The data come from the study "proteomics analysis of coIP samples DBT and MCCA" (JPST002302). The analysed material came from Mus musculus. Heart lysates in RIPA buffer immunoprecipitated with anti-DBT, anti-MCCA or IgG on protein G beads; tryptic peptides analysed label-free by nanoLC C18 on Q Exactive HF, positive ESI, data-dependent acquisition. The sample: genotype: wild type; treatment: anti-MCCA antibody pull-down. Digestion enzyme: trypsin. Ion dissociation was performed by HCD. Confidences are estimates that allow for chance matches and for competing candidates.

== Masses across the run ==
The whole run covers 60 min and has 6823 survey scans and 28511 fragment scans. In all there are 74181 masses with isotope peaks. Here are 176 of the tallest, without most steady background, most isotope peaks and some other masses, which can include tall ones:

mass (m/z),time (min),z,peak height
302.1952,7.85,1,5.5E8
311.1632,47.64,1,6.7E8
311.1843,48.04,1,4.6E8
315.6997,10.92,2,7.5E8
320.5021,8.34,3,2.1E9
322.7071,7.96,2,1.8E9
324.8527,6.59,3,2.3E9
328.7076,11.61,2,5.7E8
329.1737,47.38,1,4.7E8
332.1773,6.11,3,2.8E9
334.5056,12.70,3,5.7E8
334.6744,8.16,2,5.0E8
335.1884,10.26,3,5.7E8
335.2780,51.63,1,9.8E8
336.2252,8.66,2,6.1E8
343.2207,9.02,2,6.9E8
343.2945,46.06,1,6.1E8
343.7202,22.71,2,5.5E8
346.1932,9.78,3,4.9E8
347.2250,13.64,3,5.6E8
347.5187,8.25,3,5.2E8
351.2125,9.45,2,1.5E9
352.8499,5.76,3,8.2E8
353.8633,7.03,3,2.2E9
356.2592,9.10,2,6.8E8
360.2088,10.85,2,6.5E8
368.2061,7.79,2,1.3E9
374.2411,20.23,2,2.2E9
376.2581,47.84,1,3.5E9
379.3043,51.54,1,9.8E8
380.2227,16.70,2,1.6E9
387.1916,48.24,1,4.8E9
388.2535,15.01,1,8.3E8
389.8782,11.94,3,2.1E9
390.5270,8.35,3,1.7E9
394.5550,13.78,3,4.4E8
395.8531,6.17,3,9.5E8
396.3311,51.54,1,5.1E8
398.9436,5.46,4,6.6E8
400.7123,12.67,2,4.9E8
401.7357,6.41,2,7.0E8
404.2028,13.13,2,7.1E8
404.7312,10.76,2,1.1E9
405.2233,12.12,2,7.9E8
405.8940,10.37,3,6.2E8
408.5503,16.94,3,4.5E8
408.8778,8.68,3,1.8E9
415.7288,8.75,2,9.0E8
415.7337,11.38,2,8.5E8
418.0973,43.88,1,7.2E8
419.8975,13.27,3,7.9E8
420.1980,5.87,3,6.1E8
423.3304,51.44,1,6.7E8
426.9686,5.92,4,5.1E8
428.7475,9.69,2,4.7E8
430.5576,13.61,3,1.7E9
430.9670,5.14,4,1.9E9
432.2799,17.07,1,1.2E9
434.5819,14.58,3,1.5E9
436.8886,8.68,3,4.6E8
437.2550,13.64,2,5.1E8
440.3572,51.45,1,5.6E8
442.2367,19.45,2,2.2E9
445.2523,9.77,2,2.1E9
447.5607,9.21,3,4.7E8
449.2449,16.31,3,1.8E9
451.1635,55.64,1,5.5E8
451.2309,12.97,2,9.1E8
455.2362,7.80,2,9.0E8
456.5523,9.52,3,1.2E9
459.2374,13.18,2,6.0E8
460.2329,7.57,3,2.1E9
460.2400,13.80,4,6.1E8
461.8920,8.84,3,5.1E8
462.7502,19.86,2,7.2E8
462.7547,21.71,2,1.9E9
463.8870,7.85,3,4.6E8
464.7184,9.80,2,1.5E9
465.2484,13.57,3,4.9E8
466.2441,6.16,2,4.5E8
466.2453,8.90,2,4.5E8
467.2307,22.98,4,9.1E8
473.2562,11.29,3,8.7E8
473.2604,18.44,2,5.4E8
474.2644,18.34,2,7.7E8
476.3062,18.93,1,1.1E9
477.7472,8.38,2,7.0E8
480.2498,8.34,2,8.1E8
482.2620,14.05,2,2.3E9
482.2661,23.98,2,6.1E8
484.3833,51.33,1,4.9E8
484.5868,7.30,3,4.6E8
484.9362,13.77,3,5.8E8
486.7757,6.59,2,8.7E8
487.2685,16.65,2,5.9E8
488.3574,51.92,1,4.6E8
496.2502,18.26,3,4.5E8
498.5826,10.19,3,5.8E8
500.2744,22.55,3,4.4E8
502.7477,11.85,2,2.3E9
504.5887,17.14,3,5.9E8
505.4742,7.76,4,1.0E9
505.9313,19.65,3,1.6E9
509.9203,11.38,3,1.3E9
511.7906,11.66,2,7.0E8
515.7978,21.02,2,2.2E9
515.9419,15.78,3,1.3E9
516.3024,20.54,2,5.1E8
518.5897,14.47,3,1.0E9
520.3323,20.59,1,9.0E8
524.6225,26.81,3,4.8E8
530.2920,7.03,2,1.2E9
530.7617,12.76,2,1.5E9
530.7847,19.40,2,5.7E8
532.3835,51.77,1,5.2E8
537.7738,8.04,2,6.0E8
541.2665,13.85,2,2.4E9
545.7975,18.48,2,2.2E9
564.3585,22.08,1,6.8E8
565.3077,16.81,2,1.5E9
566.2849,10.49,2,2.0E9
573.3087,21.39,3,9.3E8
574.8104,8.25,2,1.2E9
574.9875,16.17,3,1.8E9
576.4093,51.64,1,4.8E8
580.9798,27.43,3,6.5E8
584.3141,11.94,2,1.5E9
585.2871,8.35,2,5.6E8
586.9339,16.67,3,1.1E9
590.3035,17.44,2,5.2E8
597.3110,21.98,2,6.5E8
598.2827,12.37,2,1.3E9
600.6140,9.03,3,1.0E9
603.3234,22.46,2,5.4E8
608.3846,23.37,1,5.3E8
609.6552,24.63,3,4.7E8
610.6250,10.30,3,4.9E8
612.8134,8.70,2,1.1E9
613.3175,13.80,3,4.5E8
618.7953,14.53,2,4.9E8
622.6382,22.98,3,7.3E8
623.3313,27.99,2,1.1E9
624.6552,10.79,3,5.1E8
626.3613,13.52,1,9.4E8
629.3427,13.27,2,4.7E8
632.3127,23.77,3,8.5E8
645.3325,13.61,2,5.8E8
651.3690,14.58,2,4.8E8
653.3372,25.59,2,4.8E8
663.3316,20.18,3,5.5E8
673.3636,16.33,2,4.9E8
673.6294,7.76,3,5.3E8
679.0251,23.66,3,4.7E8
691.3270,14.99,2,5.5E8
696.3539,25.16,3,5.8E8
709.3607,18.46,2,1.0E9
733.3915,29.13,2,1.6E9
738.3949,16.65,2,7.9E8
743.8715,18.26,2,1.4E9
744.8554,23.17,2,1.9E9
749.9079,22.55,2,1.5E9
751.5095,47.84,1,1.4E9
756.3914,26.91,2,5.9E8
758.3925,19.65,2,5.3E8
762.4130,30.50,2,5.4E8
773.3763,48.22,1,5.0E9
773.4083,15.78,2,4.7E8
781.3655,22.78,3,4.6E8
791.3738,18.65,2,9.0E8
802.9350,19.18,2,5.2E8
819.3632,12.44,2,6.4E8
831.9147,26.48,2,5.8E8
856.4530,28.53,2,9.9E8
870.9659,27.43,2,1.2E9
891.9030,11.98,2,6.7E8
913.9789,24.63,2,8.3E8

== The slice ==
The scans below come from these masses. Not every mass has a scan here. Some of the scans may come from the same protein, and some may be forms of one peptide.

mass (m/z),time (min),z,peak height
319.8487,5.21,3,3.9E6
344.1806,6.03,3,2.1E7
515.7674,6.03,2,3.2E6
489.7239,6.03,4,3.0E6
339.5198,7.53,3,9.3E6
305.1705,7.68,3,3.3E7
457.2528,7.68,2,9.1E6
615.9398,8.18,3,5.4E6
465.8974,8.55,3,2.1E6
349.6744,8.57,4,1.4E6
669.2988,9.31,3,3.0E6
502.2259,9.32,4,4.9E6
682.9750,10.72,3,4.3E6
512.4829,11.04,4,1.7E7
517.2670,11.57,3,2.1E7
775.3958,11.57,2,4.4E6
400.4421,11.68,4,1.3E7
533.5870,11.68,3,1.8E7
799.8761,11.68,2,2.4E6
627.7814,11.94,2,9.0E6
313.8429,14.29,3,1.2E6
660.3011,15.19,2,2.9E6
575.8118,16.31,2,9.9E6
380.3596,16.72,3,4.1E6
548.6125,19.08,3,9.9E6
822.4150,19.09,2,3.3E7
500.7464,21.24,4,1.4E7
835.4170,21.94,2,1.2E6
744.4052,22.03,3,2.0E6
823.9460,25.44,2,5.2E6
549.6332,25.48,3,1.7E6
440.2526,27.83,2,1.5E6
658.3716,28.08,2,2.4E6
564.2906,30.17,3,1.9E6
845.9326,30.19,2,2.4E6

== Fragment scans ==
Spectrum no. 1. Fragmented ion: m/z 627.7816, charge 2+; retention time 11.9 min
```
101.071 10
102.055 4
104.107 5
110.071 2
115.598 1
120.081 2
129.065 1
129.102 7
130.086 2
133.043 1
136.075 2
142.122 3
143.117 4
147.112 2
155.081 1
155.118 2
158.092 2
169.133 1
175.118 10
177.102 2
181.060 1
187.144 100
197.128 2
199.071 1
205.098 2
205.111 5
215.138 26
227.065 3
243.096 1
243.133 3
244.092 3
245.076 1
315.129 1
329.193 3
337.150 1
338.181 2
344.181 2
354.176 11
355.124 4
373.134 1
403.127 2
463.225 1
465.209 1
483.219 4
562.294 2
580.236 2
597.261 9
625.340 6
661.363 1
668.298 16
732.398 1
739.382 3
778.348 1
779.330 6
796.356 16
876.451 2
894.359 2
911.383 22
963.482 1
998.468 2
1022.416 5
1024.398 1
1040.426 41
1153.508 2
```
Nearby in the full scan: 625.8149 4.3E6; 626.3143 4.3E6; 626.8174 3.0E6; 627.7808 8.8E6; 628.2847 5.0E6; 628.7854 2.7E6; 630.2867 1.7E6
Sequence: TLEDQMNE(-h2o)HR 0.85
Marked peaks:
175.118	y1
668.298	y5
796.356	y6
911.383	y7
1040.426	y8
1153.508	y9
215.138	b2
344.181	b3
158.092	y1-NH3
778.348	y6-H2O
779.330	y6-NH3
894.359	y7-NH3
1022.416	y8-H2O
197.128	b2-H2O
187.144	a2
227.065	internal ED-H2O
243.133	internal LE
244.092	internal DQ
245.076	internal ED
355.124	internal EDQ-H2O
373.134	internal EDQ
101.071	immonium Q
102.055	immonium E
110.071	immonium H

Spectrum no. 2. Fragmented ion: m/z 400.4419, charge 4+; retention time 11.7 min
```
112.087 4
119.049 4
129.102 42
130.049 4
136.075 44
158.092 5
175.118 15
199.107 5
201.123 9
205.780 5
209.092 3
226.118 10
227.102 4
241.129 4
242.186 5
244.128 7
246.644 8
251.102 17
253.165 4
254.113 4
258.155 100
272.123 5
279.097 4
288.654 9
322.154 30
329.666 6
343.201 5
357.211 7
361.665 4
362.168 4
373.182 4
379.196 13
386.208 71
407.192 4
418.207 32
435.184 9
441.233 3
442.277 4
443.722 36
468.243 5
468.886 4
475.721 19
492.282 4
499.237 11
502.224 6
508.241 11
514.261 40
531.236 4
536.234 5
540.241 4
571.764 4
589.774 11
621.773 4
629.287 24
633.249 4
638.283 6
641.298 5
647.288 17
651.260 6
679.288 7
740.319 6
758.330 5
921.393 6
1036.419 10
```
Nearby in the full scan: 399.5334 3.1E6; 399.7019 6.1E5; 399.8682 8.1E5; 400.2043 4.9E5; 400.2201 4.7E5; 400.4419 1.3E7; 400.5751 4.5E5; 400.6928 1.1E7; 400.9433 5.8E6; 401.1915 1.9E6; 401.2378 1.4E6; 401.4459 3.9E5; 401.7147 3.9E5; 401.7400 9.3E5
Sequence: LKDYEDLREDM(ox)R 0.99
Marked peaks:
175.118	y1
322.154	y2
361.665	y5(2+)
418.207	y6(2+)
475.721	y7(2+)
540.241	y8(2+)
621.773	y9(2+)
679.288	y10(2+)
242.186	b2
357.211	b3
158.092	y1-NH3
258.155	y2-CH4SO
373.182	y3-CH4SO
502.224	y4-CH4SO
329.666	y5-CH4SO(2+)
386.208	y6-CH4SO(2+)
443.722	y7-CH4SO(2+)
508.241	y8-CH4SO(2+)
531.236	y8-H2O(2+)
589.774	y9-CH4SO(2+)
647.288	y10-CH4SO(2+)
407.192	internal KDY
514.261	internal EDLR
536.234	internal KDYE
112.087	immonium R-NH3
136.075	immonium Y

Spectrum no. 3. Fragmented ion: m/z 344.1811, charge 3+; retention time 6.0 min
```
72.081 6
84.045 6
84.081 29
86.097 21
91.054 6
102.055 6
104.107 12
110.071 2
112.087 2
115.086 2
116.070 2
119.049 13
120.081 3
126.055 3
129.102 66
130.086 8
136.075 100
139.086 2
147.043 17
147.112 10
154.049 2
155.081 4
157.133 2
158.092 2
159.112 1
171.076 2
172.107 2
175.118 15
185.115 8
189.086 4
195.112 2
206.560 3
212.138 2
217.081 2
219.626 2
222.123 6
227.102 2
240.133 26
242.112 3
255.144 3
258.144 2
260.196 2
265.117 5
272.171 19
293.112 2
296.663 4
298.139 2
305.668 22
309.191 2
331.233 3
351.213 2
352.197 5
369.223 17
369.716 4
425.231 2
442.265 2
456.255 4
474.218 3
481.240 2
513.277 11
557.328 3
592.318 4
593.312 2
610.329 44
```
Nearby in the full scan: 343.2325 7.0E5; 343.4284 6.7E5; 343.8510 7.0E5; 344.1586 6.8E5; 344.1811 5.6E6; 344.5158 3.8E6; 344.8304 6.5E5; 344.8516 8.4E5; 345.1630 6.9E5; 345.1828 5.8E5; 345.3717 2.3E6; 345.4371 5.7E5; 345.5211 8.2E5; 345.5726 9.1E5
Sequence: YEKPGSPPR 0.99
Marked peaks:
175.118	y1
272.171	y2
369.223	y3
185.115	y3(2+)
456.255	y4
513.277	y5
610.329	y6
305.668	y6(2+)
369.716	y7(2+)
293.112	b2
158.092	y1-NH3
255.144	y2-NH3
351.213	y3-H2O
352.197	y3-NH3
219.626	y4-H2O(2+)
592.318	y6-H2O
296.663	y6-H2O(2+)
425.231	y8-H2O(2+)
265.117	a2
155.081	internal PG
195.112	internal PP
240.133	internal EK-H2O
242.112	internal PGS
258.144	internal EK
84.045	immonium E-H2O
84.081	immonium K-NH3
102.055	immonium E
112.087	immonium R-NH3
136.075	immonium Y

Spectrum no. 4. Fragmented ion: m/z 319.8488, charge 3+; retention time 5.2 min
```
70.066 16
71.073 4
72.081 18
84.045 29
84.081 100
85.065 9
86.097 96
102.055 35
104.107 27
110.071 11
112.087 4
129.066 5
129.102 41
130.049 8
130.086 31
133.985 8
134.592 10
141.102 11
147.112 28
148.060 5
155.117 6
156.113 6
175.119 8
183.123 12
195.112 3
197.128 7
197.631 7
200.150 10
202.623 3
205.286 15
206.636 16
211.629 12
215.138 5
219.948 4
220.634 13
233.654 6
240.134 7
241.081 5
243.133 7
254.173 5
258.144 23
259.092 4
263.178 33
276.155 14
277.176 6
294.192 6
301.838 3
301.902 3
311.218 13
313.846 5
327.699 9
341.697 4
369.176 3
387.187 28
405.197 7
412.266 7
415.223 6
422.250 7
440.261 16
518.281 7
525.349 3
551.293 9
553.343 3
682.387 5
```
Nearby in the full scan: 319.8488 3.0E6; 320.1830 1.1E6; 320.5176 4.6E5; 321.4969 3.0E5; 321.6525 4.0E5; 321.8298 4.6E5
Sequence: (pyro)-QLKSLEEK 0.85
Marked peaks:
147.112	y1
276.155	y2
405.197	y3
518.281	y4
440.261	b4
220.634	b4(2+)
553.343	b5
277.176	b5(2+)
682.387	b6
341.697	b6(2+)
129.102	y1-H2O
130.086	y1-NH3
258.144	y2-H2O
387.187	y3-H2O
422.250	b4-H2O
211.629	b4-H2O(2+)
84.045	a1
197.128	a2
313.846	prec-H2O(3+)
84.081	immonium K-NH3
86.097	immonium L/I
102.055	immonium E

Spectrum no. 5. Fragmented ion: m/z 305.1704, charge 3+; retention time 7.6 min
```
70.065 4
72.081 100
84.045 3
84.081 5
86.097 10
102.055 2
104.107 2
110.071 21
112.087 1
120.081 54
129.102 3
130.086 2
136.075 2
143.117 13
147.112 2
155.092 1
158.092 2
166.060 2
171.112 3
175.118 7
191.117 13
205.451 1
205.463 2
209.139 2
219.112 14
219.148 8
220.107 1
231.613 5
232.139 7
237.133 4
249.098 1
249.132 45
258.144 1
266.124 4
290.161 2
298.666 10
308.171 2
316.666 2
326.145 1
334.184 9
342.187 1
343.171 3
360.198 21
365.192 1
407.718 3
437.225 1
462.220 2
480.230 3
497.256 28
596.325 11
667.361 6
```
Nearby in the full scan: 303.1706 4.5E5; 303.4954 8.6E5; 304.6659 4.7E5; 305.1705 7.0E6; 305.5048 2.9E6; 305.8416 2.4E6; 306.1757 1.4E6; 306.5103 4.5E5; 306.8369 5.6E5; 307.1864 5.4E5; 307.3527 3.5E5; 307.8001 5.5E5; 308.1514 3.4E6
Sequence: VFAVHQGR 0.99
Marked peaks:
175.118	y1
232.139	y2
360.198	y3
497.256	y4
249.132	y4(2+)
596.325	y5
298.666	y5(2+)
667.361	y6
334.184	y6(2+)
407.718	y7(2+)
158.092	y1-NH3
342.187	y3-H2O
343.171	y3-NH3
480.230	y4-NH3
219.148	a2
143.117	internal AV-CO
171.112	internal AV
191.117	internal FA-CO
209.139	internal VH-CO
219.112	internal FA
237.133	internal VH
266.124	internal HQ
308.171	internal AVH
365.192	internal VHQ
72.081	immonium V
84.045	immonium Q-NH3
110.071	immonium H
112.087	immonium R-NH3
120.081	immonium F

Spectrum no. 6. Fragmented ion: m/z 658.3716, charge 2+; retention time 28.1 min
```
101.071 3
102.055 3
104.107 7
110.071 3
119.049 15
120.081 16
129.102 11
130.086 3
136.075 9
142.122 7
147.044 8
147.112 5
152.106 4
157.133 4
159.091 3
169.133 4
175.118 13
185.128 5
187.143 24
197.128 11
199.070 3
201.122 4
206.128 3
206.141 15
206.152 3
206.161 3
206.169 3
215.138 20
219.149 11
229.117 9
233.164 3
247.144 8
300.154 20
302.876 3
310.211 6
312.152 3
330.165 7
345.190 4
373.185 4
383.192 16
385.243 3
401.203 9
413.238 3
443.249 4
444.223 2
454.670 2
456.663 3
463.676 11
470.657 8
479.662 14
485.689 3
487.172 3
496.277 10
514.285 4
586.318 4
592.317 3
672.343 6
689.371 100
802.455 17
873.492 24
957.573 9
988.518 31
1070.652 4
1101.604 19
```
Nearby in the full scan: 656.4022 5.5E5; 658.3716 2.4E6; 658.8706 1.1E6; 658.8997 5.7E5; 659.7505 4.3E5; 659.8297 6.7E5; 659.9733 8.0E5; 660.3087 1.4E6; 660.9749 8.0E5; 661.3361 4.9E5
Sequence: LTIDALPFQAAR 0.99
Marked peaks:
175.118	y1
592.317	y5
689.371	y6
345.190	y6(2+)
802.455	y7
873.492	y8
988.518	y9
1101.604	y10
215.138	b2
443.249	b4
514.285	b5
672.343	y6-NH3
197.128	b2-H2O
310.211	b3-H2O
496.277	b5-H2O
187.143	a2
157.133	internal AL-CO
185.128	internal AL
201.122	internal ID-CO
229.117	internal ID
300.154	internal IDA
312.152	internal TID-H2O
330.165	internal TID
373.185	internal PFQ
401.203	internal TIDA
413.238	internal IDAL
444.223	internal PFQA
101.071	immonium Q
120.081	immonium F

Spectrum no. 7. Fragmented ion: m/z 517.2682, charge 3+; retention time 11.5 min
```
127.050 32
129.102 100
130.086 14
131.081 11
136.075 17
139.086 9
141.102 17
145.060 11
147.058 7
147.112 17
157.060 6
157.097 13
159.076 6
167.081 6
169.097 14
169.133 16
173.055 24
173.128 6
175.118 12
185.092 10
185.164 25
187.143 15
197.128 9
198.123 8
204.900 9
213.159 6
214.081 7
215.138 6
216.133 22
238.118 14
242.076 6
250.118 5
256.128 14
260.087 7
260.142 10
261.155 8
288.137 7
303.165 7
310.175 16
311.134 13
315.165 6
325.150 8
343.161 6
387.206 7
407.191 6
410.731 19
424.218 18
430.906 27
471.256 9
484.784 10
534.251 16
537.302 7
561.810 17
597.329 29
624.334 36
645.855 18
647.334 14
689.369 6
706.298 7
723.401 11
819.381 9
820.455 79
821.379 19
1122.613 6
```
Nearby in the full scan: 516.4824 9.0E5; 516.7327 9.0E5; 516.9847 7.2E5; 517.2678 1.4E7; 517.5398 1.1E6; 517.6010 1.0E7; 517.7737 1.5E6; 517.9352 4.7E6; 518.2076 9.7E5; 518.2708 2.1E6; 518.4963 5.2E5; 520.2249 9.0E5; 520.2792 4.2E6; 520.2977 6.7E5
Sequence: GDSPASSKPVSINYK 0.99
Marked peaks:
147.112	y1
310.175	y2
424.218	y3
537.302	y4
624.334	y5
723.401	y6
820.455	y7
410.731	y7(2+)
1122.613	y10
561.810	y10(2+)
597.329	y11(2+)
645.855	y12(2+)
430.906	y12(3+)
689.369	y13(2+)
173.055	b2
260.087	b3
129.102	y1-H2O
130.086	y1-NH3
407.191	y3-NH3
242.076	b3-H2O
145.060	a2
238.118	internal SPA-H2O
256.128	internal SPA
303.165	internal SSK
315.165	internal SIN
343.161	internal SPAS
471.256	internal PASSK
136.075	immonium Y

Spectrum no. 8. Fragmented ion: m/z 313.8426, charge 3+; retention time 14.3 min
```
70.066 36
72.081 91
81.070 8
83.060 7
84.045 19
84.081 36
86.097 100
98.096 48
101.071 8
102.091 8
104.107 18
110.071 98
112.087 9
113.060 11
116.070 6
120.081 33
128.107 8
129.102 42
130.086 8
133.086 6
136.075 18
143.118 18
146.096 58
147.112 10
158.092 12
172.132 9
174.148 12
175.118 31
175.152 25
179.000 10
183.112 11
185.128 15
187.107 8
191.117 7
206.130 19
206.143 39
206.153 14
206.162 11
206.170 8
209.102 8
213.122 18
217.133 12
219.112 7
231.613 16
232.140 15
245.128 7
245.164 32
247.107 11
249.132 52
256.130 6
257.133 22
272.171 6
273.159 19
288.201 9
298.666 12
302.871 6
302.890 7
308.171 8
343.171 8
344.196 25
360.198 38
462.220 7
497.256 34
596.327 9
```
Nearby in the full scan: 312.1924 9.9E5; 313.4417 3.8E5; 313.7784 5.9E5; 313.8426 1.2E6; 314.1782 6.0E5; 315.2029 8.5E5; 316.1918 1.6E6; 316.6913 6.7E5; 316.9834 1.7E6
Against scan 5, the neutral mass is about 26.02 Da heavier. Recurring here: that scan's y1, y2, y3, y4, y4(2+), y5 and y5(2+).
Sequence: (+26)-VFAVHQGR 0.85
Marked peaks:
175.118	y1
232.140	y2
360.198	y3
497.256	y4
249.132	y4(2+)
596.327	y5
298.666	y5(2+)
273.159	b2
344.196	b3
158.092	y1-NH3
343.171	y3-NH3
98.096	a1
245.164	a2
308.171	prec-NH3(3+)
191.117	internal FA-CO
219.112	internal FA
72.081	immonium V
84.045	immonium Q-NH3
101.071	immonium Q
110.071	immonium H
112.087	immonium R-NH3
120.081	immonium F

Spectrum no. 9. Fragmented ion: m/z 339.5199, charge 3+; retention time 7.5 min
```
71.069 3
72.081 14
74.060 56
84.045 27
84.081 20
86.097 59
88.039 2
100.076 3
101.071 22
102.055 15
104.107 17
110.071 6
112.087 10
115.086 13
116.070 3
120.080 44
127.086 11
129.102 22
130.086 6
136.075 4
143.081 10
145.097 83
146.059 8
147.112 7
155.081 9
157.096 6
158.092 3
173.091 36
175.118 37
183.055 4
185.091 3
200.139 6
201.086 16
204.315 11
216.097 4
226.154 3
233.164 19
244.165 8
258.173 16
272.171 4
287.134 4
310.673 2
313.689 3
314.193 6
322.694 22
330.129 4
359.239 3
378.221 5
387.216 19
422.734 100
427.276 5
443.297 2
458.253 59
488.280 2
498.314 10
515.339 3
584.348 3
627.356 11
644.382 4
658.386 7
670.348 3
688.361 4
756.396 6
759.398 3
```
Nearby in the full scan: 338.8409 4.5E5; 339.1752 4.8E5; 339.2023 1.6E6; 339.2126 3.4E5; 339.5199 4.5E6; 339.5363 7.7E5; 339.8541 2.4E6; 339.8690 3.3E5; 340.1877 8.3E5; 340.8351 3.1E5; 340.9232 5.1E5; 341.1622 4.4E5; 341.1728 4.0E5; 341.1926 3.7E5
Sequence: TAAEEALRR 0.99
Marked peaks:
175.118	y1
515.339	y4
258.173	y4(2+)
644.382	y5
322.694	y5(2+)
387.216	y6(2+)
422.734	y7(2+)
458.253	y8(2+)
173.091	b2
158.092	y1-NH3
314.193	y2-NH3
427.276	y3-NH3
498.314	y4-NH3
627.356	y5-NH3
313.689	y5-H2O(2+)
756.396	y6-NH3
155.081	b2-H2O
74.060	a1
145.097	a2
115.086	internal AA-CO
143.081	internal AA
201.086	internal AE
330.129	internal AEE
84.045	immonium E-H2O
86.097	immonium L/I
102.055	immonium E
112.087	immonium R-NH3

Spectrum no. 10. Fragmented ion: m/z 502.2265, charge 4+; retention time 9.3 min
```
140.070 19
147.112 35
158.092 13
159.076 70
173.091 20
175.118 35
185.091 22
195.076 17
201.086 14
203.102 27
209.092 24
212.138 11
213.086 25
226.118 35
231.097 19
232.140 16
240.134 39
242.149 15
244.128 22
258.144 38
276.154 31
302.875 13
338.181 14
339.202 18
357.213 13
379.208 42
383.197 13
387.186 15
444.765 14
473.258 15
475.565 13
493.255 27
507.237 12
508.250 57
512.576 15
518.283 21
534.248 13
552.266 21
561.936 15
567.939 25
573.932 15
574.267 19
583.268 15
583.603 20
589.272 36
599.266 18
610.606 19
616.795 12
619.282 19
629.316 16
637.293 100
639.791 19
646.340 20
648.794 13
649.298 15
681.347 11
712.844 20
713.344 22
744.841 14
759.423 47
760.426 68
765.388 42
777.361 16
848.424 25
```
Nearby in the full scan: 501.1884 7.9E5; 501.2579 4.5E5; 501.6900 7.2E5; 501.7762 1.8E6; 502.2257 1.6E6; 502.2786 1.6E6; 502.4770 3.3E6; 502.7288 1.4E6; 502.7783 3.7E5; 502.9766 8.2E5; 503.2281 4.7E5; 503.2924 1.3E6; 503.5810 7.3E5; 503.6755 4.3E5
Sequence: SAETEKEM(ox)ATM(ox)KEEFGR 0.99
Marked peaks:
175.118	y1
232.140	y2
379.208	y3
508.250	y4
637.293	y5
765.388	y6
383.197	y6(2+)
507.237	y8(2+)
744.841	y12(2+)
159.076	b2
158.092	y1-NH3
619.282	y5-H2O
848.424	y7-CH4SO
534.248	y9-NH3(2+)
712.844	y12-CH4SO(2+)
387.186	internal EKE
713.344	y12-CH4SO(2+)+i

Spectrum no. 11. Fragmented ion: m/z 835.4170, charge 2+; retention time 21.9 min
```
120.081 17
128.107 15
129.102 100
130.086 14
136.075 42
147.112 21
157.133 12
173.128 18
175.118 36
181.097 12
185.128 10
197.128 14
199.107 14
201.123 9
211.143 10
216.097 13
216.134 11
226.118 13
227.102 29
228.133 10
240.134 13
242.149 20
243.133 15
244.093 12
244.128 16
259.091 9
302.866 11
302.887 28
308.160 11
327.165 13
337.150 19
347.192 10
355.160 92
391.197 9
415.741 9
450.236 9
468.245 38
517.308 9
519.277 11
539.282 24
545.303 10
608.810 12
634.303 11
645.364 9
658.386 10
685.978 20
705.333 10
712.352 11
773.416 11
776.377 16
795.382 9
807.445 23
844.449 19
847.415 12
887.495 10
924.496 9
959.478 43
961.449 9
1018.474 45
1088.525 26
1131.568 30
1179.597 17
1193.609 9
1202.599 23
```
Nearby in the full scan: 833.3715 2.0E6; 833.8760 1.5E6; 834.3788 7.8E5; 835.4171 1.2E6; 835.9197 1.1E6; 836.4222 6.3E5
Sequence: (+26)-EAQLALGNAAADATEAK 0.90
Marked peaks:
147.112	y1
347.192	y3
519.277	y5
634.303	y6
705.333	y7
776.377	y8
847.415	y9
961.449	y10
1018.474	y11
1131.568	y12
1202.599	y13
227.102	b2
355.160	b3
468.245	b4
539.282	b5
129.102	y1-H2O
130.086	y1-NH3
201.123	y2-NH3
337.150	b3-H2O
450.236	b4-H2O
199.107	a2
327.165	a3
242.149	internal ALG

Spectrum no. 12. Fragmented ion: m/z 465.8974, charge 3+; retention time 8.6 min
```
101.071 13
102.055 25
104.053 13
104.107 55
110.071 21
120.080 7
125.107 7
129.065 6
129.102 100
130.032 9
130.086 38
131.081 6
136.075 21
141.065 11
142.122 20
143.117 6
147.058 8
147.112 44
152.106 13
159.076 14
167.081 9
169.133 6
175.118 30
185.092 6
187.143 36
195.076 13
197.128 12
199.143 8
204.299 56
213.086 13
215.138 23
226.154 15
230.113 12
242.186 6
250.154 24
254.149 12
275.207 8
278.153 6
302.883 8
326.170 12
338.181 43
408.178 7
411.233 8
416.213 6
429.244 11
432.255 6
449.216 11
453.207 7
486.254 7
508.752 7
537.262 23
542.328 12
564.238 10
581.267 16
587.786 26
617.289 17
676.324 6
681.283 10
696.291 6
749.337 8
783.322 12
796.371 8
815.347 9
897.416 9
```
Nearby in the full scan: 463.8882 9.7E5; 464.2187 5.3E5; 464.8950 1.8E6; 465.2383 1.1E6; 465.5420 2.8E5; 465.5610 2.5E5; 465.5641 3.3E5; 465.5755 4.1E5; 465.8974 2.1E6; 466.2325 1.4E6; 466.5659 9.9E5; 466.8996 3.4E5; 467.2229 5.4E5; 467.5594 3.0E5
Sequence: KAQTLASDQDYR 0.99
Marked peaks:
175.118	y1
338.181	y2
453.207	y3
581.267	y4
696.291	y5
783.322	y6
429.244	b4
542.328	b5
564.238	y4-NH3
411.233	b4-H2O
101.071	immonium Q
136.075	immonium Y

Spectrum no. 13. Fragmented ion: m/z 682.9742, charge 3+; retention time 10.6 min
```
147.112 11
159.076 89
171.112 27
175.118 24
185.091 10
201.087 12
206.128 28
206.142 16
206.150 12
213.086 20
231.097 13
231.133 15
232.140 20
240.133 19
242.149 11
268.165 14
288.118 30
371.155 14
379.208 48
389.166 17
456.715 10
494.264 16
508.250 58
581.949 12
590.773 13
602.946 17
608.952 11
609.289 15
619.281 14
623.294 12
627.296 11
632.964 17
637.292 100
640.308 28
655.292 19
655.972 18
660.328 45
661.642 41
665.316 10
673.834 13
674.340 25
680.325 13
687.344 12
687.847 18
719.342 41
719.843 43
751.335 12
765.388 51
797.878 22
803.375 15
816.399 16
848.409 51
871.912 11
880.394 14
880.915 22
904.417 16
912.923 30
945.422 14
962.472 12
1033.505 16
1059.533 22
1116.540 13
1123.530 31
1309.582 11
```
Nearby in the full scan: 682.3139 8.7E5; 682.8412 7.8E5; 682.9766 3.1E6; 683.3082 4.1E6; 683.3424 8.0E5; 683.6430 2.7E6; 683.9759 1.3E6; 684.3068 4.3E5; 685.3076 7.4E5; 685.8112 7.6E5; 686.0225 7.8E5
Relative to scan 10, the neutral mass is about 41.02 Da heavier. Recurring here: that scan's b2, y1, y2, y3, y4, y5 and y6.
Sequence: SAETEK(cam)EMATM(ox)KEEFGR 0.55; SAETEKEM(cam)ATM(ox)KEEFGR 0.15
The site of the modification is ambiguous.
Marked peaks (first sequence):
175.118	y1
232.140	y2
379.208	y3
508.250	y4
637.292	y5
765.388	y6
456.715	y7(2+)
880.394	y14(2+)
159.076	b2
288.118	b3
389.166	b4
619.281	y5-H2O
371.155	b4-H2O
661.642	prec-CH4SO(3+)

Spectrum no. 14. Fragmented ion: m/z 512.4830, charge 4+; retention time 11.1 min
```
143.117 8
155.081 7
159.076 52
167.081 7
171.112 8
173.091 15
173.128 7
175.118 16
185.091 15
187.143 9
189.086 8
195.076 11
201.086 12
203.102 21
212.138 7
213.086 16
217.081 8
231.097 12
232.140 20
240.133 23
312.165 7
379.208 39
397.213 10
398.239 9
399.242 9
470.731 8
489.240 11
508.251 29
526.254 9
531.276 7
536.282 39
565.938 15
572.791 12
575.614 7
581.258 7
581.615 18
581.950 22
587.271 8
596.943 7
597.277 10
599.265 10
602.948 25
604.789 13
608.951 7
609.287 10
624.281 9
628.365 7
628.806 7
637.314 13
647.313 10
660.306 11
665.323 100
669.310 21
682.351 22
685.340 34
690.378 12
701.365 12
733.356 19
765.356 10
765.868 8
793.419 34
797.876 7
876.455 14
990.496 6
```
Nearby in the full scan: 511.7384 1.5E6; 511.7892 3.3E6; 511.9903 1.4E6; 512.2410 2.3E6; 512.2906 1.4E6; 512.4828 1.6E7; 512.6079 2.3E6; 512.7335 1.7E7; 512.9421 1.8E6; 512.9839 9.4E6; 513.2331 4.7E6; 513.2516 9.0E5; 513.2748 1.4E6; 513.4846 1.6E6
Sequence: SAETEKEMATM(ox)K(cam)EEFGR 0.15; SAETEKEM(ox)ATMK(cam)EEFGR 0.10; SAETEK(cam)EM(ox)ATMKEEFGR 0.10
The site of the modification is ambiguous.
Marked peaks (first sequence):
175.118	y1
232.140	y2
379.208	y3
508.251	y4
765.356	y12(2+)
587.271	y14(3+)
159.076	b2
733.356	y12-CH4SO(2+)

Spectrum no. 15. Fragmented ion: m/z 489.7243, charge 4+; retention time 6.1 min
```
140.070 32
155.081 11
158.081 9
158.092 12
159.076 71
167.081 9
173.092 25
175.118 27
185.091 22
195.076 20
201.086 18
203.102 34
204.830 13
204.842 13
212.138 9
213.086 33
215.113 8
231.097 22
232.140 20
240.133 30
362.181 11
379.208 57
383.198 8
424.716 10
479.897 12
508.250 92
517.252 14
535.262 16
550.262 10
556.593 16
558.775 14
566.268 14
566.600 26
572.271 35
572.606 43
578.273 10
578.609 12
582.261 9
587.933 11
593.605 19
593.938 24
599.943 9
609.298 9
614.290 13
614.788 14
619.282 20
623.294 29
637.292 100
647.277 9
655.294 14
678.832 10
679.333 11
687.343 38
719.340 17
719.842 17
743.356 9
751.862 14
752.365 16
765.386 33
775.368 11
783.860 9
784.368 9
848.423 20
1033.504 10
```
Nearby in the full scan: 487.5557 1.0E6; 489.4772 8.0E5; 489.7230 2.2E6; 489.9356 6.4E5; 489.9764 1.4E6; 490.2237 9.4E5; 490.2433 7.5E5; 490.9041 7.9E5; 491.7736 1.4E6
Sequence: SAETEKEMAT(-h2o)MKEEFGR 0.45; SAETEKE(-h2o)MATMKEEFGR 0.30
The site of the modification is ambiguous.
Marked peaks (first sequence):
175.118	y1
232.140	y2
379.208	y3
508.250	y4
637.292	y5
765.386	y6
383.198	y6(2+)
719.842	y12(2+)
784.368	y13(2+)
599.943	y15(3+)
159.076	b2
158.092	y1-NH3
215.113	y2-NH3
362.181	y3-NH3
619.282	y5-H2O
647.277	y11-NH3(2+)
155.081	internal AT(-h2o)
173.092	internal AE-CO
201.086	internal AE
203.102	internal ET-CO
213.086	internal ET-H2O
231.097	internal ET

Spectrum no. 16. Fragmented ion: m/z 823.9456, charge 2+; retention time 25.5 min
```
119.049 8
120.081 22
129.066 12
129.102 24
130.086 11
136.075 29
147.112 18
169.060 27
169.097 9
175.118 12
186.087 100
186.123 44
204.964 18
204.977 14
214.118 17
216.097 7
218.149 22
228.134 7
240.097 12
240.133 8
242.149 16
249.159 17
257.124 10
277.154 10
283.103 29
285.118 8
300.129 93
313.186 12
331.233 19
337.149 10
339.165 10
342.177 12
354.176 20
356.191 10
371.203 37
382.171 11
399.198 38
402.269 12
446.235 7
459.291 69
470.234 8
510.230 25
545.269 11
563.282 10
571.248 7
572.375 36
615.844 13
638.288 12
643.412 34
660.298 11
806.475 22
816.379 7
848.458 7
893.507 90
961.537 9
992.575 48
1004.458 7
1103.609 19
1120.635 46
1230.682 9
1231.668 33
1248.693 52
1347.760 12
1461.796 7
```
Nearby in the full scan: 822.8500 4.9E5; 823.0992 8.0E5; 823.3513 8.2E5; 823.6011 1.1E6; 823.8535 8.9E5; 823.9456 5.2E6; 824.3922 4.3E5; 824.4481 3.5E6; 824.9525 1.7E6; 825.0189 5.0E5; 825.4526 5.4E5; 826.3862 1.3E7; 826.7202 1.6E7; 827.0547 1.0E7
Sequence: GQNVQQVSYAIGALAK 0.99
Marked peaks:
147.112	y1
218.149	y2
331.233	y3
402.269	y4
459.291	y5
572.375	y6
643.412	y7
806.475	y8
893.507	y9
992.575	y10
1120.635	y11
1248.693	y12
1347.760	y13
1461.796	y14
186.087	b2
300.129	b3
399.198	b4
129.102	y1-H2O
130.086	y1-NH3
1103.609	y11-NH3
1230.682	y12-H2O
1231.668	y12-NH3
615.844	y12-H2O(2+)
169.060	b2-NH3
283.103	b3-NH3
382.171	b4-NH3
510.230	b5-NH3
638.288	b6-NH3
371.203	a4
129.066	internal GA
186.123	internal NV-CO
214.118	internal NV
228.134	internal VQ
242.149	internal AIG
257.124	internal QQ
313.186	internal AIGA
342.177	internal QNV
356.191	internal VQQ
470.234	internal QNVQ
136.075	immonium Y

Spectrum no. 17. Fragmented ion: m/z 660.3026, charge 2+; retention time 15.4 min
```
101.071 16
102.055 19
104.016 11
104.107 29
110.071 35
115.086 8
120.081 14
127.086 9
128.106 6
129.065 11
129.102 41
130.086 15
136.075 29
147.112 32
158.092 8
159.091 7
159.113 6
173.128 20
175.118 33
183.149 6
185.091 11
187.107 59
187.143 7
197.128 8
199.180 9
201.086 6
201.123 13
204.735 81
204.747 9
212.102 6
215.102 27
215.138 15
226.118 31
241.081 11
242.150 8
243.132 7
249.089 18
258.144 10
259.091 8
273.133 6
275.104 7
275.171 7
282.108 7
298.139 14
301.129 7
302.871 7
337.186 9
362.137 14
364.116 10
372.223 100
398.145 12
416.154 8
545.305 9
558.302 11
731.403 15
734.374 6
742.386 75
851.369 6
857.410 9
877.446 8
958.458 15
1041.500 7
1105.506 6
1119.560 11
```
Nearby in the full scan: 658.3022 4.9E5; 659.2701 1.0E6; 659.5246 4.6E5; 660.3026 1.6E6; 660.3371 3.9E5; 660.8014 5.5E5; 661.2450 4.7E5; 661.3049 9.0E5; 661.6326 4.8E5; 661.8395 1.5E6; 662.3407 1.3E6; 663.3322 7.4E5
Sequence: DVM(ox)TDPSWPQK 0.99
Marked peaks:
147.112	y1
275.171	y2
372.223	y3
558.302	y4
742.386	y6
857.410	y7
958.458	y8
215.102	b2
362.137	b3
129.102	y1-H2O
130.086	y1-NH3
258.144	y2-NH3
1041.500	y9-CH4SO
298.139	b3-CH4SO
187.107	a2
364.116	internal M(ox)TD
101.071	immonium Q
159.091	immonium W

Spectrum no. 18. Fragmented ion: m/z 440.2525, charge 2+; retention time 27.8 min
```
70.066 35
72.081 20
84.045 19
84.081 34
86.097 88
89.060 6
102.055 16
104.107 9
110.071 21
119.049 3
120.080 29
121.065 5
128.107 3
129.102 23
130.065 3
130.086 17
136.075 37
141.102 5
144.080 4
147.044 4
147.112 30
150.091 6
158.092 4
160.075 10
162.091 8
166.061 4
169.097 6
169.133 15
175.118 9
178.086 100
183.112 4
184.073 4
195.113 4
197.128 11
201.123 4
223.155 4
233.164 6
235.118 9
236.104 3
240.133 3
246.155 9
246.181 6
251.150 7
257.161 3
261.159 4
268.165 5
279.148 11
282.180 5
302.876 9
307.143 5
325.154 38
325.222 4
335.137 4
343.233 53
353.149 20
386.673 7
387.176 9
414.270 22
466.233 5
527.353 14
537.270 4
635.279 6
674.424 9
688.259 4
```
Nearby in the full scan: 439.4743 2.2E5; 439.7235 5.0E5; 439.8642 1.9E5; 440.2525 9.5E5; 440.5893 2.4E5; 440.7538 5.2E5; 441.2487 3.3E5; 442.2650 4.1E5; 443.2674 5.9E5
Sequence: (ac)-YFIAPVK 0.85
Marked peaks:
147.112	y1
246.181	y2
343.233	y3
414.270	y4
527.353	y5
674.424	y6
353.149	b2
466.233	b3
537.270	b4
129.102	y1-H2O
130.086	y1-NH3
325.222	y3-H2O
335.137	b2-H2O
178.086	a1
325.154	a2
141.102	internal AP-CO
169.097	internal AP
169.133	internal PV-CO
197.128	internal PV
233.164	internal FI-CO
261.159	internal FI
268.165	internal APV
282.180	internal IAP
70.066	immonium P
72.081	immonium V
84.081	immonium K-NH3
86.097	immonium L/I
120.080	immonium F
136.075	immonium Y

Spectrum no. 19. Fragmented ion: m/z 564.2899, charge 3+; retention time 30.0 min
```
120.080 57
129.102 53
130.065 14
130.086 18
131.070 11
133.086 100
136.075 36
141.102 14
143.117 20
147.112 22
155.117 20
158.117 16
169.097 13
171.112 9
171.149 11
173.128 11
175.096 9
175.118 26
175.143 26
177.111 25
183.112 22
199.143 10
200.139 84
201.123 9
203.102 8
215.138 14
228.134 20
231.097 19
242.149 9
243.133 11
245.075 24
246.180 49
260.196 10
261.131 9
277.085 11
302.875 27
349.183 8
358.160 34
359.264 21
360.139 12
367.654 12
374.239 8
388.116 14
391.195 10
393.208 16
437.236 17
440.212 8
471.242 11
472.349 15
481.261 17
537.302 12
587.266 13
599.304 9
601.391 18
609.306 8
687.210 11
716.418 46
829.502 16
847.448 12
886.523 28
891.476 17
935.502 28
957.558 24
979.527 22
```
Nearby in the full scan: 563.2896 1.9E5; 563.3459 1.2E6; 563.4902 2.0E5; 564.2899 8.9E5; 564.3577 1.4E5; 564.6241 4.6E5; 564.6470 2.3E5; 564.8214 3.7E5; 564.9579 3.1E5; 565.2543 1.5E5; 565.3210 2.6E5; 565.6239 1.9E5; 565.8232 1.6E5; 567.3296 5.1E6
Sequence: NLTEEM(ox)AGLDEIIVK 0.99
Marked peaks:
147.112	y1
246.180	y2
359.264	y3
472.349	y4
601.391	y5
716.418	y6
829.502	y7
886.523	y8
957.558	y9
228.134	b2
587.266	b5
129.102	y1-H2O
130.086	y1-NH3
440.212	b4-H2O
200.139	a2
242.149	internal AGL
358.160	internal LDE
360.139	internal TEE
471.242	internal LDEI

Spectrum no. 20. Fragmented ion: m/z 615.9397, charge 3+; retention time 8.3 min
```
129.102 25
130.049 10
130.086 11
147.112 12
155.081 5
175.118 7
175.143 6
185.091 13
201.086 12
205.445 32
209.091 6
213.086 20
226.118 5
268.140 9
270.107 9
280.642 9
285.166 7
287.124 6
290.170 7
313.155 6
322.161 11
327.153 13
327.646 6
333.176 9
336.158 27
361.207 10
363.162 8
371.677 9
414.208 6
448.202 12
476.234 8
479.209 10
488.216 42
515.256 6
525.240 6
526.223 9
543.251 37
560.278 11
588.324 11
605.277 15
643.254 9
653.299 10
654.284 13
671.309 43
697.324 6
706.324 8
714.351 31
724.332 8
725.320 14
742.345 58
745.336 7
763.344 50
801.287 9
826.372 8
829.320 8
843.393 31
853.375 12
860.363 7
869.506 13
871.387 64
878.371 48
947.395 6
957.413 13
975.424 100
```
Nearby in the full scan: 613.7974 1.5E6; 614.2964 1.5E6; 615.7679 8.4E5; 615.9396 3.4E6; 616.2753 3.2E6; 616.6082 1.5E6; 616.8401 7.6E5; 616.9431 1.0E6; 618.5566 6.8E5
Sequence: QREEQAEPDGTEE(me)ADK 0.80; QREEQAEPDGTEEAD(me)K 0.05; QREEQAEPDGTE(me)EADK 0.05
The site of the modification is ambiguous.
Marked peaks (first sequence):
147.112	y1
333.176	y3
476.234	y4
605.277	y5
706.324	y6
763.344	y7
878.371	y8
975.424	y9
488.216	y9(2+)
285.166	b2
414.208	b3
543.251	b4
671.309	b5
336.158	b5(2+)
742.345	b6
371.677	b6(2+)
871.387	b7
129.102	y1-H2O
130.086	y1-NH3
745.336	y7-H2O
860.363	y8-H2O
957.413	y9-H2O
479.209	y9-H2O(2+)
268.140	b2-NH3
525.240	b4-H2O
526.223	b4-NH3
653.299	b5-H2O
654.284	b5-NH3
327.153	b5-H2O(2+)
327.646	b5-NH3(2+)
724.332	b6-H2O
725.320	b6-NH3
363.162	b6-NH3(2+)
853.375	b7-H2O
515.256	a4
714.351	a6
843.393	a7
185.091	internal PD-CO
201.086	internal AE
213.086	internal PD
270.107	internal PDG
643.254	internal PDGTEE(me)

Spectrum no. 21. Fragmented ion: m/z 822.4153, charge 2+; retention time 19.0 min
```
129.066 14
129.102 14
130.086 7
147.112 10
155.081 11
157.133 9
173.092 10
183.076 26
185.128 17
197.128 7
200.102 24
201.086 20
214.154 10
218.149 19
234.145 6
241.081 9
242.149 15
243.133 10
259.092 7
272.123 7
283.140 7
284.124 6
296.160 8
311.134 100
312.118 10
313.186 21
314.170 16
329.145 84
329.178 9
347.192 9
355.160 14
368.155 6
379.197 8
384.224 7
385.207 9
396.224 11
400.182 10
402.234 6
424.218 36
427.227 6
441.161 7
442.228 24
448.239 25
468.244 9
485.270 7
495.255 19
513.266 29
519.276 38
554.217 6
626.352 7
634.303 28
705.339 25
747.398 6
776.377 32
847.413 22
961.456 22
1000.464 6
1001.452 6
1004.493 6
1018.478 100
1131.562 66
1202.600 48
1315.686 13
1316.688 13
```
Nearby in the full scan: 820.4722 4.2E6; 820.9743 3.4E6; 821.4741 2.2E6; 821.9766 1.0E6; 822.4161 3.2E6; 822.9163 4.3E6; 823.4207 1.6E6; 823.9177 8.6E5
Against scan 11, this peptide measures about 26.00 Da lighter. Shared peaks include that scan's y6, y7, y8, y9, y10, y11, y12 and y13. Shifted by that mass: that scan's b5 to 513.266.
Sequence: EAQLALGNAAADATEAK 0.99
Marked peaks:
147.112	y1
218.149	y2
347.192	y3
448.239	y4
519.276	y5
634.303	y6
705.339	y7
776.377	y8
847.413	y9
961.456	y10
1018.478	y11
1131.562	y12
1202.600	y13
1315.686	y14
201.086	b2
329.145	b3
442.228	b4
513.266	b5
626.352	b6
129.102	y1-H2O
130.086	y1-NH3
329.178	y3-H2O
1000.464	y11-H2O
1001.452	y11-NH3
183.076	b2-H2O
311.134	b3-H2O
312.118	b3-NH3
495.255	b5-H2O
173.092	a2
485.270	a5
157.133	internal LA-CO
185.128	internal LA
200.102	internal AQ
214.154	internal QL-CO
242.149	internal QL
313.186	internal AQL
384.224	internal AQLA
1316.688	y14+i

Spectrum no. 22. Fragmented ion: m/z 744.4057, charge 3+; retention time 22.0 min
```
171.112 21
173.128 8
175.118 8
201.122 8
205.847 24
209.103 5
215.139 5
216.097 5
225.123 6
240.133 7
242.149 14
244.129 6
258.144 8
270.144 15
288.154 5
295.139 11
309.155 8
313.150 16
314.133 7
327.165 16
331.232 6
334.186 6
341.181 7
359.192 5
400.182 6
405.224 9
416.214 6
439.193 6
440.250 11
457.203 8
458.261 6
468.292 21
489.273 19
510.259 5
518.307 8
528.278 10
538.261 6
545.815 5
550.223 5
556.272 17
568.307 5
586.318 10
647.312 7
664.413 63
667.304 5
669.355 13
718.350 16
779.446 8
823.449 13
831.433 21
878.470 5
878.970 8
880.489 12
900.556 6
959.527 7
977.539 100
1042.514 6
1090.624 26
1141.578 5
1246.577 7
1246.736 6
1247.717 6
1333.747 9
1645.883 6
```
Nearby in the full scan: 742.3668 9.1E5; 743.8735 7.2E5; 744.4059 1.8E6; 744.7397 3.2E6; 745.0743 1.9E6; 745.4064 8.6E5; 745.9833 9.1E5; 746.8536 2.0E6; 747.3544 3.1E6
Sequence: AVSSLQPSQSGVLPTDPVHAIK 0.99
Marked peaks:
331.232	y3
468.292	y4
664.413	y6
779.446	y7
880.489	y8
977.539	y9
489.273	y9(2+)
1090.624	y10
545.815	y10(2+)
1333.747	y13
1645.883	y16
823.449	y16(2+)
171.112	b2
258.144	b3
458.261	b5
586.318	b6
1042.514	b11
1141.578	b12
959.527	y9-H2O
878.470	y17-H2O(2+)
878.970	y17-NH3(2+)
240.133	b3-H2O
327.165	b4-H2O
440.250	b5-H2O
568.307	b6-H2O
173.128	internal SL-CO
201.122	internal SL
209.103	internal HA
216.097	internal SQ
242.149	internal LQ
244.129	internal SGV
270.144	internal SSL-H2O
288.154	internal SSL
295.139	internal QPS-H2O
313.150	internal QPS
314.133	internal PTD
334.186	internal PVH
400.182	internal PSQS
405.224	internal PVHA
416.214	internal SSLQ
457.203	internal PSQSG
518.307	internal PVHAI
556.272	internal PSQSGV
647.312	internal PTDPVH

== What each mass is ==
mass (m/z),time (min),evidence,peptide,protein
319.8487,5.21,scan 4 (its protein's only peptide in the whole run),(pyro)-QLKSLEEK,Cgn (rests on one peptide)
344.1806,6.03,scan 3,YEKPGSPPR,Fn1
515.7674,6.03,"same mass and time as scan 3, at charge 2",YEKPGSPPR,Fn1
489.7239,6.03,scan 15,SAETEKEMAT(-h2o)MKEEFGR (only a guess),"Myh7, if the peptide is right"
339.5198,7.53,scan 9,TAAEEALRR,Lamc1
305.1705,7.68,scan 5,VFAVHQGR,Fn1
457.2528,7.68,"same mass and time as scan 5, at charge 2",VFAVHQGR,Fn1
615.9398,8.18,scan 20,QREEQAEPDGTEE(me)ADK (site uncertain),Myh7
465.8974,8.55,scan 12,KAQTLASDQDYR,Nrap
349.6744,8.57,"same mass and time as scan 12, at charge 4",KAQTLASDQDYR,Nrap
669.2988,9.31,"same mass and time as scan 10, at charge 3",SAETEKEM(ox)ATM(ox)KEEFGR,Myh7
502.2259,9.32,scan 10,SAETEKEM(ox)ATM(ox)KEEFGR,Myh7
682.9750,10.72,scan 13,SAETEK(cam)EMATM(ox)KEEFGR (uncertain),"Myh7, if the peptide is right"
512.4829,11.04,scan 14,SAETEKEMATM(ox)K(cam)EEFGR (only a guess),"Myh7, if the peptide is right"
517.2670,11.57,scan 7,GDSPASSKPVSINYK,Fn1
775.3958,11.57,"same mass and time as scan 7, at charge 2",GDSPASSKPVSINYK,Fn1
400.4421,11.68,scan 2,LKDYEDLREDM(ox)R,Lamc1
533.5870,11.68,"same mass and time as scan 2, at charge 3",LKDYEDLREDM(ox)R,Lamc1
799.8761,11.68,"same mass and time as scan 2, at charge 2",LKDYEDLREDM(ox)R,Lamc1
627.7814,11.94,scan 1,TLEDQMNE(-h2o)HR,Myh7
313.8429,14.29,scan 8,(+26)-VFAVHQGR,Fn1
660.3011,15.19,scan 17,DVM(ox)TDPSWPQK,Col15a1
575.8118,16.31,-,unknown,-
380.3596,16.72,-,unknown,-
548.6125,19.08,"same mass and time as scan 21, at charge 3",EAQLALGNAAADATEAK,Lamc1
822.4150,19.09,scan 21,EAQLALGNAAADATEAK,Lamc1
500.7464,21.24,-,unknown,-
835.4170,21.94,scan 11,(+26)-EAQLALGNAAADATEAK,Lamc1
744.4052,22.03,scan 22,AVSSLQPSQSGVLPTDPVHAIK,Svil
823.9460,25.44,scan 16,GQNVQQVSYAIGALAK,Myh7
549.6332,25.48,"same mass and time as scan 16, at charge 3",GQNVQQVSYAIGALAK,Myh7
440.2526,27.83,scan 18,(ac)-YFIAPVK,Lamc1
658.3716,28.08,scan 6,LTIDALPFQAAR,Nrap
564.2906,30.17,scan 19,NLTEEM(ox)AGLDEIIVK,Myh7
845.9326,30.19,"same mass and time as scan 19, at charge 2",NLTEEM(ox)AGLDEIIVK,Myh7

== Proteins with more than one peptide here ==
- Scans 1, 10, 16, 19 and 20: 5 peptides of Myosin-7 (Myh7, Q91Z83). These scans cover residues 368-383, 414-429, 842-858, 977-991 and 1251-1260 of its 1935 residues. Scans 13, 14 and 15 may belong here too.
- Scans 2, 9, 11, 18 and 21: 4 peptides of Laminin subunit gamma-1 (Lamc1, P02468). These scans cover residues 556-562, 1302-1313, 1380-1388 and 1405-1421 of its 1607 residues.
- Scans 3, 5, 7 and 8: 3 peptides of Fibronectin (Fn1, P11276). These scans cover residues 976-983, 1615-1629 and 2027-2035 of its 2477 residues.
- Scans 6 and 12: 2 peptides of Nebulin-related-anchoring protein (Nrap, Q80XB4). These scans cover residues 1125-1136 and 1283-1294 of its 1728 residues.